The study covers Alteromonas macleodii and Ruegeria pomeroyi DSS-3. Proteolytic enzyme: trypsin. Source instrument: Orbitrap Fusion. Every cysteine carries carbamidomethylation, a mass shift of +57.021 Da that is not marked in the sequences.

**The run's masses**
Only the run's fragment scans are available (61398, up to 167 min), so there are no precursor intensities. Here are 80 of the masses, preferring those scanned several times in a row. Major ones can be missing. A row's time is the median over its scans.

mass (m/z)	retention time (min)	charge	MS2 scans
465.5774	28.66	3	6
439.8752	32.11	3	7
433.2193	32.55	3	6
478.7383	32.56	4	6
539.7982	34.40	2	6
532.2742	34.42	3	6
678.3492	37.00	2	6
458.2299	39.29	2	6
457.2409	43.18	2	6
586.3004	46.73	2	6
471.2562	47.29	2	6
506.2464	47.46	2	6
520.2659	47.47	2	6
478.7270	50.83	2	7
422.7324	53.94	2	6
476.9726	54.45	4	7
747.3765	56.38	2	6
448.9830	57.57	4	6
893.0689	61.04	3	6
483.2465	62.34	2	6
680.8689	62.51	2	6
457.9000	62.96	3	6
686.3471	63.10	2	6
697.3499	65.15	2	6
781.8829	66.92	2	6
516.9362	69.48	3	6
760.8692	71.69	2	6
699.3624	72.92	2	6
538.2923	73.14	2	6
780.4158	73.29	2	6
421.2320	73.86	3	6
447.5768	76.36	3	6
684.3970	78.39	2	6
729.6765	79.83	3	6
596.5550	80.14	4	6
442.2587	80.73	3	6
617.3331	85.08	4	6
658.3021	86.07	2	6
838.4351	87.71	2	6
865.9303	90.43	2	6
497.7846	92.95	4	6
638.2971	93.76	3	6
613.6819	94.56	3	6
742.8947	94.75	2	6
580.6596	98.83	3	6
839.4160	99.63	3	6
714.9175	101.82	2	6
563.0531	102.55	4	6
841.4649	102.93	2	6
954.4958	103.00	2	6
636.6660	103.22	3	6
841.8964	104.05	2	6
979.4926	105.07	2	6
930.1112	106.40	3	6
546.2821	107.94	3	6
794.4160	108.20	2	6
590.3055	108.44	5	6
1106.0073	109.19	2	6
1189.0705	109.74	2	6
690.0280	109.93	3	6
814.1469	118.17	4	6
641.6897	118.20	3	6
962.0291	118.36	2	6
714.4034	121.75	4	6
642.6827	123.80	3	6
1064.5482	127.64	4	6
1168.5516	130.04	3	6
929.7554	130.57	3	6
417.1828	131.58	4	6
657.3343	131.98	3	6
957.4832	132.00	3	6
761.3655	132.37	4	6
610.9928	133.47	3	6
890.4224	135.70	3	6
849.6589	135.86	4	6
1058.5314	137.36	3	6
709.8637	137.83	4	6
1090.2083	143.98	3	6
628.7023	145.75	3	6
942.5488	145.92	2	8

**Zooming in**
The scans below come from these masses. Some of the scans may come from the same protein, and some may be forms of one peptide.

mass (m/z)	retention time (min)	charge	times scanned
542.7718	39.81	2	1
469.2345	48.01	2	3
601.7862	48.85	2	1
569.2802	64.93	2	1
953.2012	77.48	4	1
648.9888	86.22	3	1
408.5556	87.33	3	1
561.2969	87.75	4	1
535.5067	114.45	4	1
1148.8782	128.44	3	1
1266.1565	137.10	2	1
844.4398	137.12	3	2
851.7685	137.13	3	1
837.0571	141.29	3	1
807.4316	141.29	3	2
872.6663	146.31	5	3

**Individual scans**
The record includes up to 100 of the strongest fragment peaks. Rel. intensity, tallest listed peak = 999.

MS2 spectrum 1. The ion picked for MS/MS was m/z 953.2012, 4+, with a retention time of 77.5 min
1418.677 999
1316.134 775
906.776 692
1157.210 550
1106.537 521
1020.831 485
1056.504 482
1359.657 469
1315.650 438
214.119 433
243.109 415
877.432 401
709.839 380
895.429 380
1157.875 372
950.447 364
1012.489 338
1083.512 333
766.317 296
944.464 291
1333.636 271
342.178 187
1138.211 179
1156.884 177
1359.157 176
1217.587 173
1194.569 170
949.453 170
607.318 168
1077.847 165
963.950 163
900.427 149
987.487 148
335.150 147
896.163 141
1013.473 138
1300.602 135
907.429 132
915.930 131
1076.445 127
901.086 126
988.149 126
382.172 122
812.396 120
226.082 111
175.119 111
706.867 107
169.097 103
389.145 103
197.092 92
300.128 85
Sequence: VNQGYGMTELSPVSHVSPHGEGKPGASGVAISNTECR
Estimated confidence: 0.90
Other candidates: none found
Peak identities:
| m/z | ion |
|---|---|
| 175.119 | y1 |
| 197.092 | b2-NH3 |
| 214.119 | b2 |
| 243.109 | int. NQ |
| 335.150 | y2 |
| 342.178 | b3 |
| 382.172 | b4-NH3 |
| 607.318 | int. PVSHVS |
| 709.839 | y14(2+) |
| 766.317 | y6 |
| 877.432 | y26(3+) |
| 895.429 | y18(2+) |
| 950.447 | y8 |
| 963.950 | y19(2+) |
| 1012.489 | y20(2+) |
| 1020.831 | y30(3+) |
| 1083.512 | y32(3+) |
| 1106.537 | y10 |
| 1156.884 | y34(3+) |
| 1157.210 | y34(3+) iso1 |
| 1217.587 | y24(2+) |
| 1300.602 | b26-NH3(2+) |
| 1315.650 | y26(2+) |
| 1359.157 | y27(2+) |
| 1359.657 | y27(2+) iso1 |
| 1418.677 | y14 |

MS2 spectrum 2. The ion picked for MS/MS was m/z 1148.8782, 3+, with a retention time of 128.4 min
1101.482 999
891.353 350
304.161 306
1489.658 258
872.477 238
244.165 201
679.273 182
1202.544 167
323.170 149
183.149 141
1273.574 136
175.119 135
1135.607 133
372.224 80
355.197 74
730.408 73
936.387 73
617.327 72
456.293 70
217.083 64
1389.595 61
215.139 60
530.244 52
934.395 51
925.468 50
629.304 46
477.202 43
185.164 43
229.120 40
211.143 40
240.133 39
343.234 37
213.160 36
Sequence: not identified

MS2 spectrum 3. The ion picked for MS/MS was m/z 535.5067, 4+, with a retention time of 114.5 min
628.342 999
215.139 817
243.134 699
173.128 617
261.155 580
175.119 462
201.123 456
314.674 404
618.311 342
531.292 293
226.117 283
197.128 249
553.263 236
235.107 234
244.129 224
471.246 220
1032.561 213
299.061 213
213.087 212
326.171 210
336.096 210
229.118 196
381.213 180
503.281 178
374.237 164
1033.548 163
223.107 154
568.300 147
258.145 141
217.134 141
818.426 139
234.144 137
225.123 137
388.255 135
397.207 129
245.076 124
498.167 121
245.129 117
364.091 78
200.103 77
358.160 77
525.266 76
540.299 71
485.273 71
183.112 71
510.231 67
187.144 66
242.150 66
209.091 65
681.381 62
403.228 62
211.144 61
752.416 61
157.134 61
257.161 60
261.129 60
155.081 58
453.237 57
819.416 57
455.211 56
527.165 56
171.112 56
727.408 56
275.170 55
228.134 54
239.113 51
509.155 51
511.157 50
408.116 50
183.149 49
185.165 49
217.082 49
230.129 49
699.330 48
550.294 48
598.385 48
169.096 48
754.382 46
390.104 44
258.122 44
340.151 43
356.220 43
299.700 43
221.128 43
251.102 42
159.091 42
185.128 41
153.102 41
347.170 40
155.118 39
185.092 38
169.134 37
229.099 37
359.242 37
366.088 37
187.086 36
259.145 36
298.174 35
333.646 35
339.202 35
Sequence: unknown

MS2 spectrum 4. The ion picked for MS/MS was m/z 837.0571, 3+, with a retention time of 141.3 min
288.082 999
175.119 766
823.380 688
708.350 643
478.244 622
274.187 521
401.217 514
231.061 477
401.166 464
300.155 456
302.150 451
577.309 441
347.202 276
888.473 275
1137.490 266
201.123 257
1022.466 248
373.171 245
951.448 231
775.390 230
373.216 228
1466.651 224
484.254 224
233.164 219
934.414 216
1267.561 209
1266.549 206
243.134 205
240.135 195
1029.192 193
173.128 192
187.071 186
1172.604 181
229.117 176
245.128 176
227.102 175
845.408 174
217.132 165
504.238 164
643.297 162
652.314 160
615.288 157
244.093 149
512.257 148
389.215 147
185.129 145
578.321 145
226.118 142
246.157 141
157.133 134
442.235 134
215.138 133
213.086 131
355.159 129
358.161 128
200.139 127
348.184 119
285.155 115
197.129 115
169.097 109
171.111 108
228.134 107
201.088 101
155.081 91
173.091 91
Sequence: DDGILEPFGVSLEDAQDMVMTAR
Estimated confidence: 0.99
Other candidates: none found
Peak identities:
| m/z | ion |
|---|---|
| 155.081 | int. TA-H2O |
| 171.111 | int. GI |
| 173.091 | int. TA |
| 173.128 | int. SL-CO |
| 175.119 | y1 |
| 187.071 | int. DA |
| 201.123 | int. SL |
| 215.138 | int. LE-CO |
| 217.132 | int. PF-CO |
| 227.102 | int. EP |
| 231.061 | b2 |
| 243.134 | int. LE |
| 244.093 | int. QD |
| 245.128 | int. PF |
| 246.157 | y2 |
| 288.082 | b3 |
| 302.150 | int. PFG |
| 347.202 | y3 |
| 358.161 | int. LED |
| 373.171 | a4 |
| 401.166 | b4 |
| 401.217 | int. PFGV |
| 478.244 | y4 |
| 577.309 | y5 |
| 643.297 | b6 |
| 708.350 | y6 |
| 823.380 | y7 |
| 934.414 | y8-NH3 |
| 951.448 | y8 |
| 1022.466 | y9 |
| 1137.490 | y10 |
| 1266.549 | y11 |
| 1267.561 | y11 iso1 |
| 1466.651 | y13 |

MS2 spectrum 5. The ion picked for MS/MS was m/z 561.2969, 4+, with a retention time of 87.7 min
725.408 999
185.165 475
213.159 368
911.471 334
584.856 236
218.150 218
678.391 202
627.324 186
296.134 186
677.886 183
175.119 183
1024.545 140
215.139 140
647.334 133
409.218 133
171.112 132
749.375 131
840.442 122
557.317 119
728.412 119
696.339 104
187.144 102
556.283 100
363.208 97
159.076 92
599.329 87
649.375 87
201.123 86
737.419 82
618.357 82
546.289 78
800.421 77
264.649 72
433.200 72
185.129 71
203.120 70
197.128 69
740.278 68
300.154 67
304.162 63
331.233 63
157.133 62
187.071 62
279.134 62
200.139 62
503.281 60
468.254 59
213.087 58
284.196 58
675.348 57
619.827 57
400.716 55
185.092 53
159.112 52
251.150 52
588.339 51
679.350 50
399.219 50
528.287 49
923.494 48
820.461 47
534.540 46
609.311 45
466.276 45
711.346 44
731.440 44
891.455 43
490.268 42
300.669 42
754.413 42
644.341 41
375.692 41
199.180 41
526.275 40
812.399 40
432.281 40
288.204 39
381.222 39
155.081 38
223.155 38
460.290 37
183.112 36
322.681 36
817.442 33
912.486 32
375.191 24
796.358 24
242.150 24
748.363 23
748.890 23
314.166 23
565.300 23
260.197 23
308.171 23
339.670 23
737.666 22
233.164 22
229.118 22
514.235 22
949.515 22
Sequence: TGHLFACTGEGVRPDIVTIAK
Estimated confidence: 0.99
Other candidates: none found
Peak identities:
| m/z | ion |
|---|---|
| 159.076 | b2 |
| 200.139 | y2-H2O |
| 201.123 | y2-NH3 |
| 218.150 | y2 |
| 296.134 | b3 |
| 308.171 | int. GHL |
| 314.166 | b6(2+) |
| 331.233 | y3 |
| 381.222 | a4 |
| 409.218 | b4 |
| 432.281 | y4 |
| 468.254 | int. VRPD |
| 556.283 | b5 |
| 584.856 | y11(2+) |
| 599.329 | a6 |
| 609.311 | b6-H2O |
| 627.324 | b6 |
| 649.375 | y12(2+) |
| 677.886 | y13(2+) |
| 678.391 | y13(2+) iso1 |
| 728.412 | y14(2+) |

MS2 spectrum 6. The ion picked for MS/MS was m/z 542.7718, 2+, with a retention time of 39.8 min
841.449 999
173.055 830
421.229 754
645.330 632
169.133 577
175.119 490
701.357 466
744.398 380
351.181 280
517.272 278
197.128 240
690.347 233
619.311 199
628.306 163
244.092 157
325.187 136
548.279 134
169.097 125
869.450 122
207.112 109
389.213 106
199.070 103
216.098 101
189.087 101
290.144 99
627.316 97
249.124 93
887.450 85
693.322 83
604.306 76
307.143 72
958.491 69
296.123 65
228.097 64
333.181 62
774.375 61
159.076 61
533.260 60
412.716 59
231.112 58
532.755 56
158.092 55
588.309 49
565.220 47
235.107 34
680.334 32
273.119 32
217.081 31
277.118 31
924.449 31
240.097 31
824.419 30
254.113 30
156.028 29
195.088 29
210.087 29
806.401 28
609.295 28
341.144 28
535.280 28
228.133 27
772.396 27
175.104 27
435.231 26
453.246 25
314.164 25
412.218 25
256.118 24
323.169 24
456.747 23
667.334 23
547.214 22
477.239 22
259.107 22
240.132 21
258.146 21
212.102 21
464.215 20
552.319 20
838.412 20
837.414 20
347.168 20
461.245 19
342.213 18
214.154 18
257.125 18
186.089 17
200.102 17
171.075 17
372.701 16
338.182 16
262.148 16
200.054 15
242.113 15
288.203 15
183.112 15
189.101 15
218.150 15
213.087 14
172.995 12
Sequence: DGAPVQQVDR
Estimated confidence: 0.99
Other candidates: none found
Peak identities:
| m/z | ion |
|---|---|
| 158.092 | y1-NH3 |
| 169.097 | int. AP |
| 169.133 | int. PV-CO |
| 173.055 | b2 |
| 175.119 | y1 |
| 197.128 | int. PV |
| 216.098 | a3 |
| 228.133 | int. VQ |
| 244.092 | b3 |
| 257.125 | int. QQ |
| 273.119 | y2-NH3 |
| 290.144 | y2 |
| 314.164 | y5-H2O(2+) |
| 323.169 | y5(2+) |
| 325.187 | int. PVQ |
| 341.144 | b4 |
| 372.701 | y6(2+) |
| 389.213 | y3 |
| 412.716 | y7-NH3(2+) |
| 421.229 | y7(2+) |
| 453.246 | int. PVQQ |
| 456.747 | y8(2+) |
| 517.272 | y4 |
| 627.316 | y5-H2O |
| 628.306 | y5-NH3 |
| 645.330 | y5 |
| 744.398 | y6 |
| 824.419 | y7-NH3 |
| 841.449 | y7 |
Another precursor seems to contribute: DTPAPGSVGER (2+), giving b2 217.081, y6 604.306, y7 701.357, y8 772.396, y9 869.450

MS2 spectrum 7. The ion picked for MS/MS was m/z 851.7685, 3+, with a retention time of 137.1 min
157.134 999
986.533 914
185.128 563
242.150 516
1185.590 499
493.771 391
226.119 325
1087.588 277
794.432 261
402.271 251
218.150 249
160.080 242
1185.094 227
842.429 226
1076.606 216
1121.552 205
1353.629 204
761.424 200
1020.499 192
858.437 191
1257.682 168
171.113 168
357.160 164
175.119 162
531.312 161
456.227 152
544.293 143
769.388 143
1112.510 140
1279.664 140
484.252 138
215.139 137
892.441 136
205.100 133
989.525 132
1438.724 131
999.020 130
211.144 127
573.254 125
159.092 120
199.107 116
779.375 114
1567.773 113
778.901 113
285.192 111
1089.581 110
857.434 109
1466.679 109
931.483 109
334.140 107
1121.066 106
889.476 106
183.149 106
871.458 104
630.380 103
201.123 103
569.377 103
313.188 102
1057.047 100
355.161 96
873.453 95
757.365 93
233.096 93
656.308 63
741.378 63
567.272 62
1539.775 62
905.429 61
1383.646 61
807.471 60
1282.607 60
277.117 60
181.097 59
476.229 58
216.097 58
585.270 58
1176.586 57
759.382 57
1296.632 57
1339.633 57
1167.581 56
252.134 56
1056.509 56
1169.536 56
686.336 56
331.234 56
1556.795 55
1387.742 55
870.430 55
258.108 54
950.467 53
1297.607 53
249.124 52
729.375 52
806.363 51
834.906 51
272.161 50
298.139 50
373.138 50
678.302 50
Sequence: unidentified

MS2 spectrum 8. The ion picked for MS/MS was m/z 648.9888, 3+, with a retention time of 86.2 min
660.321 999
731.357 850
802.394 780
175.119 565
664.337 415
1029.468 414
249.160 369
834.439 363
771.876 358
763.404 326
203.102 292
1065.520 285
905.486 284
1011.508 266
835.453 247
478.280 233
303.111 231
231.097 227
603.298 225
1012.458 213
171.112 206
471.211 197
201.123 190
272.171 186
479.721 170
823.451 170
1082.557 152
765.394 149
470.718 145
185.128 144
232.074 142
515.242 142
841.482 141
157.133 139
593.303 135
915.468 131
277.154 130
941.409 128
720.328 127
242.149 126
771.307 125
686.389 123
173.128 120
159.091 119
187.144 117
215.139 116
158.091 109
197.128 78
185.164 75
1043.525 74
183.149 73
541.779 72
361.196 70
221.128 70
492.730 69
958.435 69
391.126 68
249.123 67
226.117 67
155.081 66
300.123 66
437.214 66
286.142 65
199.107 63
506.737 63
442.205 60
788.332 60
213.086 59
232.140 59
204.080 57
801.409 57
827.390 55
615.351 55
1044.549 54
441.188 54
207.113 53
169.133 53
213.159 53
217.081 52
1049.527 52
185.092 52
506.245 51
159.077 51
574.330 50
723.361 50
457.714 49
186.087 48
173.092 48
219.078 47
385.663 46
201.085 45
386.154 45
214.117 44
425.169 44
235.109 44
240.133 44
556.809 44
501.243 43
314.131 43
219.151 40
Sequence: QSYHGNTLGALAAGGNAWR isolated at M+1
Estimated confidence: 0.99
Other candidates: none found
Peak identities:
| m/z | ion |
|---|---|
| 158.091 | y1-NH3 |
| 159.091 | Imm-W |
| 175.119 | y1 |
| 186.087 | int. AGG |
| 242.149 | int. LGA |
| 361.196 | y2 |
| 385.663 | b7-H2O(2+) |
| 386.154 | b7-NH3(2+) |
| 442.205 | b8-H2O(2+) |
| 470.718 | b9-H2O(2+) |
| 471.211 | b9-NH3(2+) |
| 479.721 | b9(2+) |
| 515.242 | b10(2+) |
| 603.298 | y5 |
| 660.321 | y6 |
| 731.357 | y7 |
| 771.307 | b7-NH3 |
| 788.332 | b7 |
| 802.394 | y8 |
| 915.468 | y9 |
| 941.409 | b9-NH3 |
| 958.435 | b9 |
| 1012.458 | b10-NH3 |
| 1029.468 | b10 |
| 1043.525 | y11 |

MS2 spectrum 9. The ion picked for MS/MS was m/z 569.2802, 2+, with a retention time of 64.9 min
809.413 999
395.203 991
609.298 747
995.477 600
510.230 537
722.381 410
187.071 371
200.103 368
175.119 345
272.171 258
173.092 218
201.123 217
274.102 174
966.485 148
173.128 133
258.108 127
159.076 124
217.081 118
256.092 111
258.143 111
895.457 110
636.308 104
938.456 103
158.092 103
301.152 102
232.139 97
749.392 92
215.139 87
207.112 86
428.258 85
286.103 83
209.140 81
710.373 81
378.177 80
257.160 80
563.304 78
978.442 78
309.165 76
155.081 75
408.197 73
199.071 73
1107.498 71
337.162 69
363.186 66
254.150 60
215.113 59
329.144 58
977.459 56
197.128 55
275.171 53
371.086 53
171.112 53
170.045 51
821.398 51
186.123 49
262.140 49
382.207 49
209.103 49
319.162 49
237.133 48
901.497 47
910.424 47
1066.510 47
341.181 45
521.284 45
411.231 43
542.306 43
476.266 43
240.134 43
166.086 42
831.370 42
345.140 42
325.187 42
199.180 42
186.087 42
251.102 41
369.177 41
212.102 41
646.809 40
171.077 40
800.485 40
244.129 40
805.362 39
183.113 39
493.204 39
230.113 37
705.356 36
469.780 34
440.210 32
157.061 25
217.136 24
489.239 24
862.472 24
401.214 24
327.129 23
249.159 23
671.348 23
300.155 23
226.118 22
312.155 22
Sequence: AAGESLVDYGR
Estimated confidence: 0.99
Other candidates: none found
Peak identities:
| m/z | ion |
|---|---|
| 158.092 | y1-NH3 |
| 159.076 | int. GE-CO |
| 173.128 | int. SL-CO |
| 175.119 | y1 |
| 183.113 | int. SL-H2O |
| 187.071 | int. GE |
| 199.071 | int. ES-H2O |
| 200.103 | b3 |
| 201.123 | int. SL |
| 215.113 | y2-NH3 |
| 217.081 | int. ES |
| 232.139 | y2 |
| 256.092 | int. GES-H2O |
| 258.108 | int. AGE |
| 274.102 | int. GES |
| 301.152 | a4 |
| 329.144 | b4 |
| 345.140 | int. AGES |
| 378.177 | y3-NH3 |
| 395.203 | y3 |
| 489.239 | y9-H2O(2+) |
| 493.204 | y4-NH3 |
| 510.230 | y4 |
| 609.298 | y5 |
| 705.356 | y6-NH3 |
| 722.381 | y6 |
| 809.413 | y7 |
| 938.456 | y8 |
| 977.459 | y9-H2O |
| 978.442 | y9-NH3 |
| 995.477 | y9 |
| 1066.510 | y10 |

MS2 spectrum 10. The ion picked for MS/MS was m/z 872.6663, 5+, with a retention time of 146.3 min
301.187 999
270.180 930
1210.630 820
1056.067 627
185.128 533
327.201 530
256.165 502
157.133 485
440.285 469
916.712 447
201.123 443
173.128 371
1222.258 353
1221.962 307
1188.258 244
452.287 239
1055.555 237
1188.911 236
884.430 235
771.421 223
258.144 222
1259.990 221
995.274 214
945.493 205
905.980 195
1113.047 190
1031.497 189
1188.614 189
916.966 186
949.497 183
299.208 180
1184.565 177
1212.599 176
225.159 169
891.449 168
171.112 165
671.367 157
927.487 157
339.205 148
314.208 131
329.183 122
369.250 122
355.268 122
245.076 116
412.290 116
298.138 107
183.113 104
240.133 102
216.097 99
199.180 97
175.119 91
Sequence: none found

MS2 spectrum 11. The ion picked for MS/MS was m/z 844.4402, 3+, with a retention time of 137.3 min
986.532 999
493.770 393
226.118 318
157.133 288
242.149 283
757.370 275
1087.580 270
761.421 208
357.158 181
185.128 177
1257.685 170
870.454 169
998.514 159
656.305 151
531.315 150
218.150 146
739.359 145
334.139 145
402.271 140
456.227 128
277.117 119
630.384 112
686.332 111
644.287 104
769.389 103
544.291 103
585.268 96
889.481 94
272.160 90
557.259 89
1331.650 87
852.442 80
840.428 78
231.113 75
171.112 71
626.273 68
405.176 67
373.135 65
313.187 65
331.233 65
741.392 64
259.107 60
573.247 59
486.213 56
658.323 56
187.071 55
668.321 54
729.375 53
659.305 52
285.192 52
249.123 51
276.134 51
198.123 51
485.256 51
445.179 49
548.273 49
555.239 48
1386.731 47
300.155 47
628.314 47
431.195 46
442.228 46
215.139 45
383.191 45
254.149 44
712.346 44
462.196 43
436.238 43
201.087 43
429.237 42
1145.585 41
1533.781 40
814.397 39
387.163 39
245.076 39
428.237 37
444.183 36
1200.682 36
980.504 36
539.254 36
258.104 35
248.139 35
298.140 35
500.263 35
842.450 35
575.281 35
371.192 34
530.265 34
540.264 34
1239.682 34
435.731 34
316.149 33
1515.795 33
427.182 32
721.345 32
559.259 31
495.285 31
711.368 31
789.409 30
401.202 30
Sequence: ALGAEDSLIQFEGLTPQMVEALAK
Estimated confidence: 0.99
Other candidates: none found
Peak identities:
| m/z | ion |
|---|---|
| 157.133 | a2 |
| 171.112 | int. LG |
| 185.128 | b2 |
| 187.071 | int. EG |
| 198.123 | int. PQ-CO |
| 201.087 | int. AE |
| 215.139 | int. LT |
| 218.150 | y2 |
| 226.118 | int. PQ |
| 242.149 | b3 |
| 245.076 | int. ED |
| 248.139 | int. QF-CO |
| 249.123 | int. FE-CO |
| 254.149 | int. GLT-H2O |
| 259.107 | int. FE-H2O |
| 272.160 | int. GLT |
| 276.134 | int. QF |
| 277.117 | int. FE |
| 285.192 | a4 |
| 298.140 | int. DSL-H2O |
| 300.155 | int. EGL |
| 313.187 | b4 |
| 316.149 | int. DSL |
| 331.233 | y3 |
| 334.139 | int. FEG |
| 357.158 | int. PQM |
| 371.192 | int. LGAE |
| 373.135 | int. GAED |
| 387.163 | int. QFE-H2O |
| 401.202 | int. EGLT |
| 402.271 | y4 |
| 405.176 | int. QFE |
| 431.195 | int. MVEA |
| 436.238 | y8-H2O(2+) |
| 442.228 | b5 |
| 456.227 | int. PQMV |
| 462.196 | int. QFEG |
| 485.256 | y9-NH3(2+) |
| 493.770 | y9(2+) |
| 531.315 | y5 |
| 544.291 | y10(2+) |
| 557.259 | b6 |
| 585.268 | int. PQMVE |
| 626.273 | b7-H2O |
| 630.384 | y6 |
| 644.287 | b7 |
| 656.305 | int. PQMVEA |
| 729.375 | a8 |
| 739.359 | b8-H2O |
| 757.370 | b8 |
| 761.421 | y7 |
| 852.442 | b9-H2O |
| 870.454 | b9 |
| 889.481 | y8 |
| 980.504 | b10-H2O |
| 986.532 | y9 |
| 998.514 | b10 |
| 1087.580 | y10 |
| 1145.585 | b11 |
| 1239.682 | y12-H2O |
| 1257.685 | y12 |
| 1331.650 | b13 |
| 1386.731 | y13 |
| 1515.795 | y14-H2O |

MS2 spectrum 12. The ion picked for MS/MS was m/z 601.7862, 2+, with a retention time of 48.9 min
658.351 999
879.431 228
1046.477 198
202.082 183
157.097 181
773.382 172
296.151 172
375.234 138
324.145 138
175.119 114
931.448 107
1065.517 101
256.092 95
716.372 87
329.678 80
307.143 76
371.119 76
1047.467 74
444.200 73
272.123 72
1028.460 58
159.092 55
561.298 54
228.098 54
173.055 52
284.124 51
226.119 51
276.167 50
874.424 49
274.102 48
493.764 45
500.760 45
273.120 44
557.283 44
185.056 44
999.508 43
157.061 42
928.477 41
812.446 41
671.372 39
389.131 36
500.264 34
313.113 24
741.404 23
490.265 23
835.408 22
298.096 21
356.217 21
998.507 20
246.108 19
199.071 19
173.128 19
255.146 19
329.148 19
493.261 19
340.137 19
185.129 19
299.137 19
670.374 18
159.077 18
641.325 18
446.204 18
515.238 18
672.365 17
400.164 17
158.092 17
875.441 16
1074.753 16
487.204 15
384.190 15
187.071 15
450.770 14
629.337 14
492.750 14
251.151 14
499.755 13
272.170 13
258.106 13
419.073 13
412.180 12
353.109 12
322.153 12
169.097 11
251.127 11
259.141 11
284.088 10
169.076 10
Sequence: GVDGTDPADVTR
Estimated confidence: 0.99
Other candidates: none found
Peak identities:
| m/z | ion |
|---|---|
| 157.097 | b2 |
| 158.092 | y1-NH3 |
| 159.077 | int. GT |
| 169.097 | int. PA |
| 173.055 | int. DG |
| 175.119 | y1 |
| 187.071 | int. AD |
| 256.092 | int. DGT-H2O |
| 259.141 | y2-NH3 |
| 272.123 | b3 |
| 274.102 | int. DGT |
| 276.167 | y2 |
| 284.124 | int. DPA |
| 329.148 | b4 |
| 329.678 | y6(2+) |
| 375.234 | y3 |
| 389.131 | int. DGTD |
| 412.180 | b5-H2O |
| 490.265 | y4 |
| 561.298 | y5 |
| 641.325 | y6-NH3 |
| 658.351 | y6 |
| 773.382 | y7 |
| 874.424 | y8 |
| 931.448 | y9 |
| 1028.460 | b11 |
| 1046.477 | y10 |
Another precursor seems to contribute: SNADAALLHCK (2+), giving b2 202.082, b3 273.120, y2 307.143, y3 444.200, y4 557.283, y5 670.374, y6 741.404, y7 812.446, y9 998.507

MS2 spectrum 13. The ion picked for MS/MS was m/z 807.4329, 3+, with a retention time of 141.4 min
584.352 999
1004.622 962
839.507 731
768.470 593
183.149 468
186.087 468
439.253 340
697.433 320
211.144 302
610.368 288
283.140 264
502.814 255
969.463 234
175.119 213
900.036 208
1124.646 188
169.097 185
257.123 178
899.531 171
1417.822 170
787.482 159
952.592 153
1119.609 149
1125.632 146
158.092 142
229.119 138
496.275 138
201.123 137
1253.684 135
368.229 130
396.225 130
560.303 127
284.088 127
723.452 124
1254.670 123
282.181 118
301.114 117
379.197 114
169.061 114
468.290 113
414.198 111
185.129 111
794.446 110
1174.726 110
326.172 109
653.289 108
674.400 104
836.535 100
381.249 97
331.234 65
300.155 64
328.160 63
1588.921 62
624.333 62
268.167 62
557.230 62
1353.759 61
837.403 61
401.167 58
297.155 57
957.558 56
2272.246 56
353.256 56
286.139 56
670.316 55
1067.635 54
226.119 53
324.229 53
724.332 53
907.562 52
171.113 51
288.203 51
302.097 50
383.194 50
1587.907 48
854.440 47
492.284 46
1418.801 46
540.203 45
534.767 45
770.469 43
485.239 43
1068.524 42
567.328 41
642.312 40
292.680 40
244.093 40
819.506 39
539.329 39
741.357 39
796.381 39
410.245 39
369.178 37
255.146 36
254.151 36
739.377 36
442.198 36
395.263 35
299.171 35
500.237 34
Sequence: NAAANDIALDVVEGDIAALPQALR
Estimated confidence: 0.99
Other candidates: none found
Peak identities:
| m/z | ion |
|---|---|
| 158.092 | a2 |
| 169.061 | b2-NH3 |
| 175.119 | y1 |
| 186.087 | b2 |
| 257.123 | b3 |
| 282.181 | int. ALP |
| 284.088 | int. EGD-H2O |
| 286.139 | int. VEG |
| 288.203 | y2 |
| 292.680 | y5(2+) |
| 297.155 | int. PQA |
| 300.155 | int. DIA |
| 301.114 | int. AND |
| 302.097 | int. EGD |
| 328.160 | b4 |
| 401.167 | int. VEGD |
| 414.198 | int. ANDI |
| 442.198 | b5 |
| 468.290 | y9-NH3(2+) |
| 540.203 | b6-NH3 |
| 557.230 | b6 |
| 567.328 | y5-NH3 |
| 584.352 | y5 |
| 653.289 | b7-NH3 |
| 670.316 | b7 |
| 697.433 | y6 |
| 724.332 | b8-NH3 |
| 741.357 | b8 |
| 768.470 | y7 |
| 837.403 | b9-NH3 |
| 839.507 | y8 |
| 854.440 | b9 |
| 952.592 | y9 |
| 969.463 | b10 |
| 1067.635 | y10 |
| 1068.524 | b11 |
| 1124.646 | y11 |
| 1253.684 | y12 |
Another precursor seems to contribute: ANPILDPLGIDQGLPALIAAHLAK (3+), giving b3 283.140, y3 331.234, b4 396.225, y5 539.329, y6 610.368, b6 624.333, y7 723.452, y8 836.535, y10 1004.622, b11 1119.609, y12 1174.726, y14 1417.822

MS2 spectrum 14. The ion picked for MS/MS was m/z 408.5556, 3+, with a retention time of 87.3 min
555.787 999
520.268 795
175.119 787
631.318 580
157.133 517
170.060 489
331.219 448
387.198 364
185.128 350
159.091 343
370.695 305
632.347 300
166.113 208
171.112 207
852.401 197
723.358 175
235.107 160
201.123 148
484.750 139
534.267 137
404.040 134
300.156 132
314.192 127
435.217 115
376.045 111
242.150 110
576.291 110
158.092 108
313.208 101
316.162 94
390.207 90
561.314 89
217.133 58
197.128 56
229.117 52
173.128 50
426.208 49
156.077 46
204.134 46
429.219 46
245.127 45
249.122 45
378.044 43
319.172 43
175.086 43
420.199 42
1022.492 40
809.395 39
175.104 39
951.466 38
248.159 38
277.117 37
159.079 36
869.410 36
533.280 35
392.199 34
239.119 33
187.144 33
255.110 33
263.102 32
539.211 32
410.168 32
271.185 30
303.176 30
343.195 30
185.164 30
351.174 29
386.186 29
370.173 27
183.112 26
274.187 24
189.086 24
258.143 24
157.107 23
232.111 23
Sequence: IAAVEFFDRR
Estimated confidence: 0.99
Other candidates: none found
Peak identities:
| m/z | ion |
|---|---|
| 157.107 | y1-H2O |
| 157.133 | a2 |
| 158.092 | y1-NH3 |
| 166.113 | y2(2+) |
| 171.112 | int. AV |
| 175.119 | y1 |
| 185.128 | b2 |
| 201.123 | int. VE-CO |
| 229.117 | int. VE |
| 235.107 | int. FD-CO |
| 242.150 | int. AAV |
| 249.122 | int. EF-CO |
| 263.102 | int. FD |
| 277.117 | int. EF |
| 300.156 | int. AVE |
| 313.208 | y2-H2O |
| 314.192 | y2-NH3 |
| 331.219 | y2 |
| 370.695 | y5(2+) |
| 410.168 | int. FFD |
| 426.208 | y6-H2O(2+) |
| 429.219 | y3-NH3 |
| 435.217 | y6(2+) |
| 484.750 | y7(2+) |
| 520.268 | y8(2+) |
| 539.211 | int. EFFD |
| 555.787 | y9(2+) |
| 576.291 | y4-NH3 |
| 723.358 | y5-NH3 |
| 852.401 | y6-NH3 |
| 951.466 | y7-NH3 |

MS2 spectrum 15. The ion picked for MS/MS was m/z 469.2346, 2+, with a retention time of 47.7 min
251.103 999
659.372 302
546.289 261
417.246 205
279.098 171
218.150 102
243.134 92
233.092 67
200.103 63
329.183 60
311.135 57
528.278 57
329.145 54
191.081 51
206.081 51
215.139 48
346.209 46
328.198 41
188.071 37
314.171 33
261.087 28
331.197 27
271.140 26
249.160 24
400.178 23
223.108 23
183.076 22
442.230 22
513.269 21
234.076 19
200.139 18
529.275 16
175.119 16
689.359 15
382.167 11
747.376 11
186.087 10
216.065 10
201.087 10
Sequence: DYLEAQAK
Estimated confidence: 0.99
Other candidates: none found
Peak identities:
| m/z | ion |
|---|---|
| 183.076 | int. EA-H2O |
| 200.103 | int. AQ |
| 200.139 | y2-H2O |
| 201.087 | int. EA |
| 215.139 | int. LE-CO |
| 218.150 | y2 |
| 243.134 | int. LE |
| 251.103 | a2 |
| 261.087 | b2-H2O |
| 271.140 | int. AQA |
| 279.098 | b2 |
| 311.135 | int. EAQ-H2O |
| 314.171 | int. LEA |
| 328.198 | y3-H2O |
| 329.145 | int. EAQ |
| 329.183 | y3-NH3 |
| 346.209 | y3 |
| 417.246 | y4 |
| 442.230 | int. LEAQ |
| 528.278 | y5-H2O |
| 546.289 | y5 |
| 659.372 | y6 |

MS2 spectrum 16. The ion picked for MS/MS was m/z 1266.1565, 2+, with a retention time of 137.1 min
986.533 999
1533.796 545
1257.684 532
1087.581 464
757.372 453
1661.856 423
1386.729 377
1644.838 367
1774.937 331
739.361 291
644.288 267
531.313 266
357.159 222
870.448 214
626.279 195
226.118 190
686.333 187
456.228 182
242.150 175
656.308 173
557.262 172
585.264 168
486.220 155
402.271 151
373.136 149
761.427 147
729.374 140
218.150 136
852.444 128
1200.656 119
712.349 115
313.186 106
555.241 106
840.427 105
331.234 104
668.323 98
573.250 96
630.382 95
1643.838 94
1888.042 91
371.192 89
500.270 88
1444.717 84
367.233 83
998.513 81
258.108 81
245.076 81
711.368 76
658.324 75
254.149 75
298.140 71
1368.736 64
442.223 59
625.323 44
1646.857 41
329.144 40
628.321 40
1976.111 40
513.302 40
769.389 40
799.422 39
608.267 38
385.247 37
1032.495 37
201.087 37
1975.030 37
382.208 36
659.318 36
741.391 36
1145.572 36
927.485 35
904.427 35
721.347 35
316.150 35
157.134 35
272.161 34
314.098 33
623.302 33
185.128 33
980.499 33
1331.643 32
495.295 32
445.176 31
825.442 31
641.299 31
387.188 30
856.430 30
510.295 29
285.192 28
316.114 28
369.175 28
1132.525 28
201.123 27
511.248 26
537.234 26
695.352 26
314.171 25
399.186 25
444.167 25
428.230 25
Same neutral mass as scan 11, at another charge and at about the same time. Shared peaks include scan 11's y4, y5, y6, y7, y9, y10, y12 and y13.
Sequence: ALGAEDSLIQFEGLTPQMVEALAK
Estimated confidence: 0.99
Other candidates: none found
Peak identities:
| m/z | ion |
|---|---|
| 157.134 | a2 |
| 185.128 | b2 |
| 201.087 | int. AE |
| 201.123 | y2-NH3 |
| 218.150 | y2 |
| 226.118 | int. PQ |
| 242.150 | b3 |
| 245.076 | int. ED |
| 254.149 | int. GLT-H2O |
| 258.108 | int. GAE |
| 272.161 | int. GLT |
| 285.192 | a4 |
| 298.140 | int. DSL-H2O |
| 313.186 | b4 |
| 314.171 | int. EAL |
| 316.114 | int. AED |
| 316.150 | int. DSL |
| 331.234 | y3 |
| 357.159 | int. PQM |
| 371.192 | int. LGAE |
| 373.136 | int. GAED |
| 385.247 | y4-NH3 |
| 402.271 | y4 |
| 456.228 | int. PQMV |
| 513.302 | y5-H2O |
| 531.313 | y5 |
| 626.279 | b7-H2O |
| 630.382 | y6 |
| 644.288 | b7 |
| 656.308 | int. PQMVEA |
| 729.374 | a8 |
| 739.361 | b8-H2O |
| 757.372 | b8 |
| 761.427 | y7 |
| 852.444 | b9-H2O |
| 870.448 | b9 |
| 980.499 | b10-H2O |
| 986.533 | y9 |
| 998.513 | b10 |
| 1087.581 | y10 |
| 1145.572 | b11 |
| 1200.656 | y11 |
| 1257.684 | y12 |
| 1331.643 | b13 |
| 1386.729 | y13 |
| 1444.717 | b14 |
| 1533.796 | y14 |
| 1643.838 | y15-H2O |
| 1644.838 | y15-NH3 |
| 1661.856 | y15 |
| 1774.937 | y16 |

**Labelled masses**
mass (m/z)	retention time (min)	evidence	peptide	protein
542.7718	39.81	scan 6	DGAPVQQVDR	Invasion protein IbeA (Q5LP76)
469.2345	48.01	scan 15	DYLEAQAK	nusA
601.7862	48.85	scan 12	GVDGTDPADVTR	Invasion protein IbeA (Q5LP76)
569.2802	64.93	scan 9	AAGESLVDYGR	Aminotransferase, class III (Q5LTL3)
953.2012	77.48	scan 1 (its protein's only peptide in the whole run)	VNQGYGMTELSPVSHVSPHGEGKPGASGVAISNTECR	fadD (rests on one peptide)
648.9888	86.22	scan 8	QSYHGNTLGALAAGGNAWR isolated at M+1	Aminotransferase, class III (Q5LTL3)
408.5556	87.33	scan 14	IAAVEFFDRR	Invasion protein IbeA (Q5LP76)
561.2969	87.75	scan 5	TGHLFACTGEGVRPDIVTIAK	Aminotransferase, class III (Q5LTL3)
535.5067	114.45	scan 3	unknown	-
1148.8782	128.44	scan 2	unknown	-
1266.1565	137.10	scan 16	ALGAEDSLIQFEGLTPQMVEALAK	nusA
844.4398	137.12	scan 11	ALGAEDSLIQFEGLTPQMVEALAK	nusA
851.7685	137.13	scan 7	unknown	-
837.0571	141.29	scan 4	DDGILEPFGVSLEDAQDMVMTAR	nusA
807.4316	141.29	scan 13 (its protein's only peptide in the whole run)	NAAANDIALDVVEGDIAALPQALR	Methyltransferase small domain-containing protein (Q5LXB3) (rests on one peptide)
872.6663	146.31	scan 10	unknown	-

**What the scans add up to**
- Scans 4, 11, 15 and 16: 3 peptides of Transcription termination/antitermination protein NusA (nusA, Q5LWL2). These scans cover residues 419-426, 434-457 and 488-510 of its 541 residues.
- Scans 5, 8 and 9: 3 peptides of Aminotransferase, class III (SPO1401, Q5LTL3). These scans cover residues 130-148, 172-182 and 249-269 of its 440 residues.
- Scans 6, 12 and 14: 3 peptides of Invasion protein IbeA (SPO2974, Q5LP76). These scans cover residues 133-142, 243-254 and 402-411 of its 428 residues.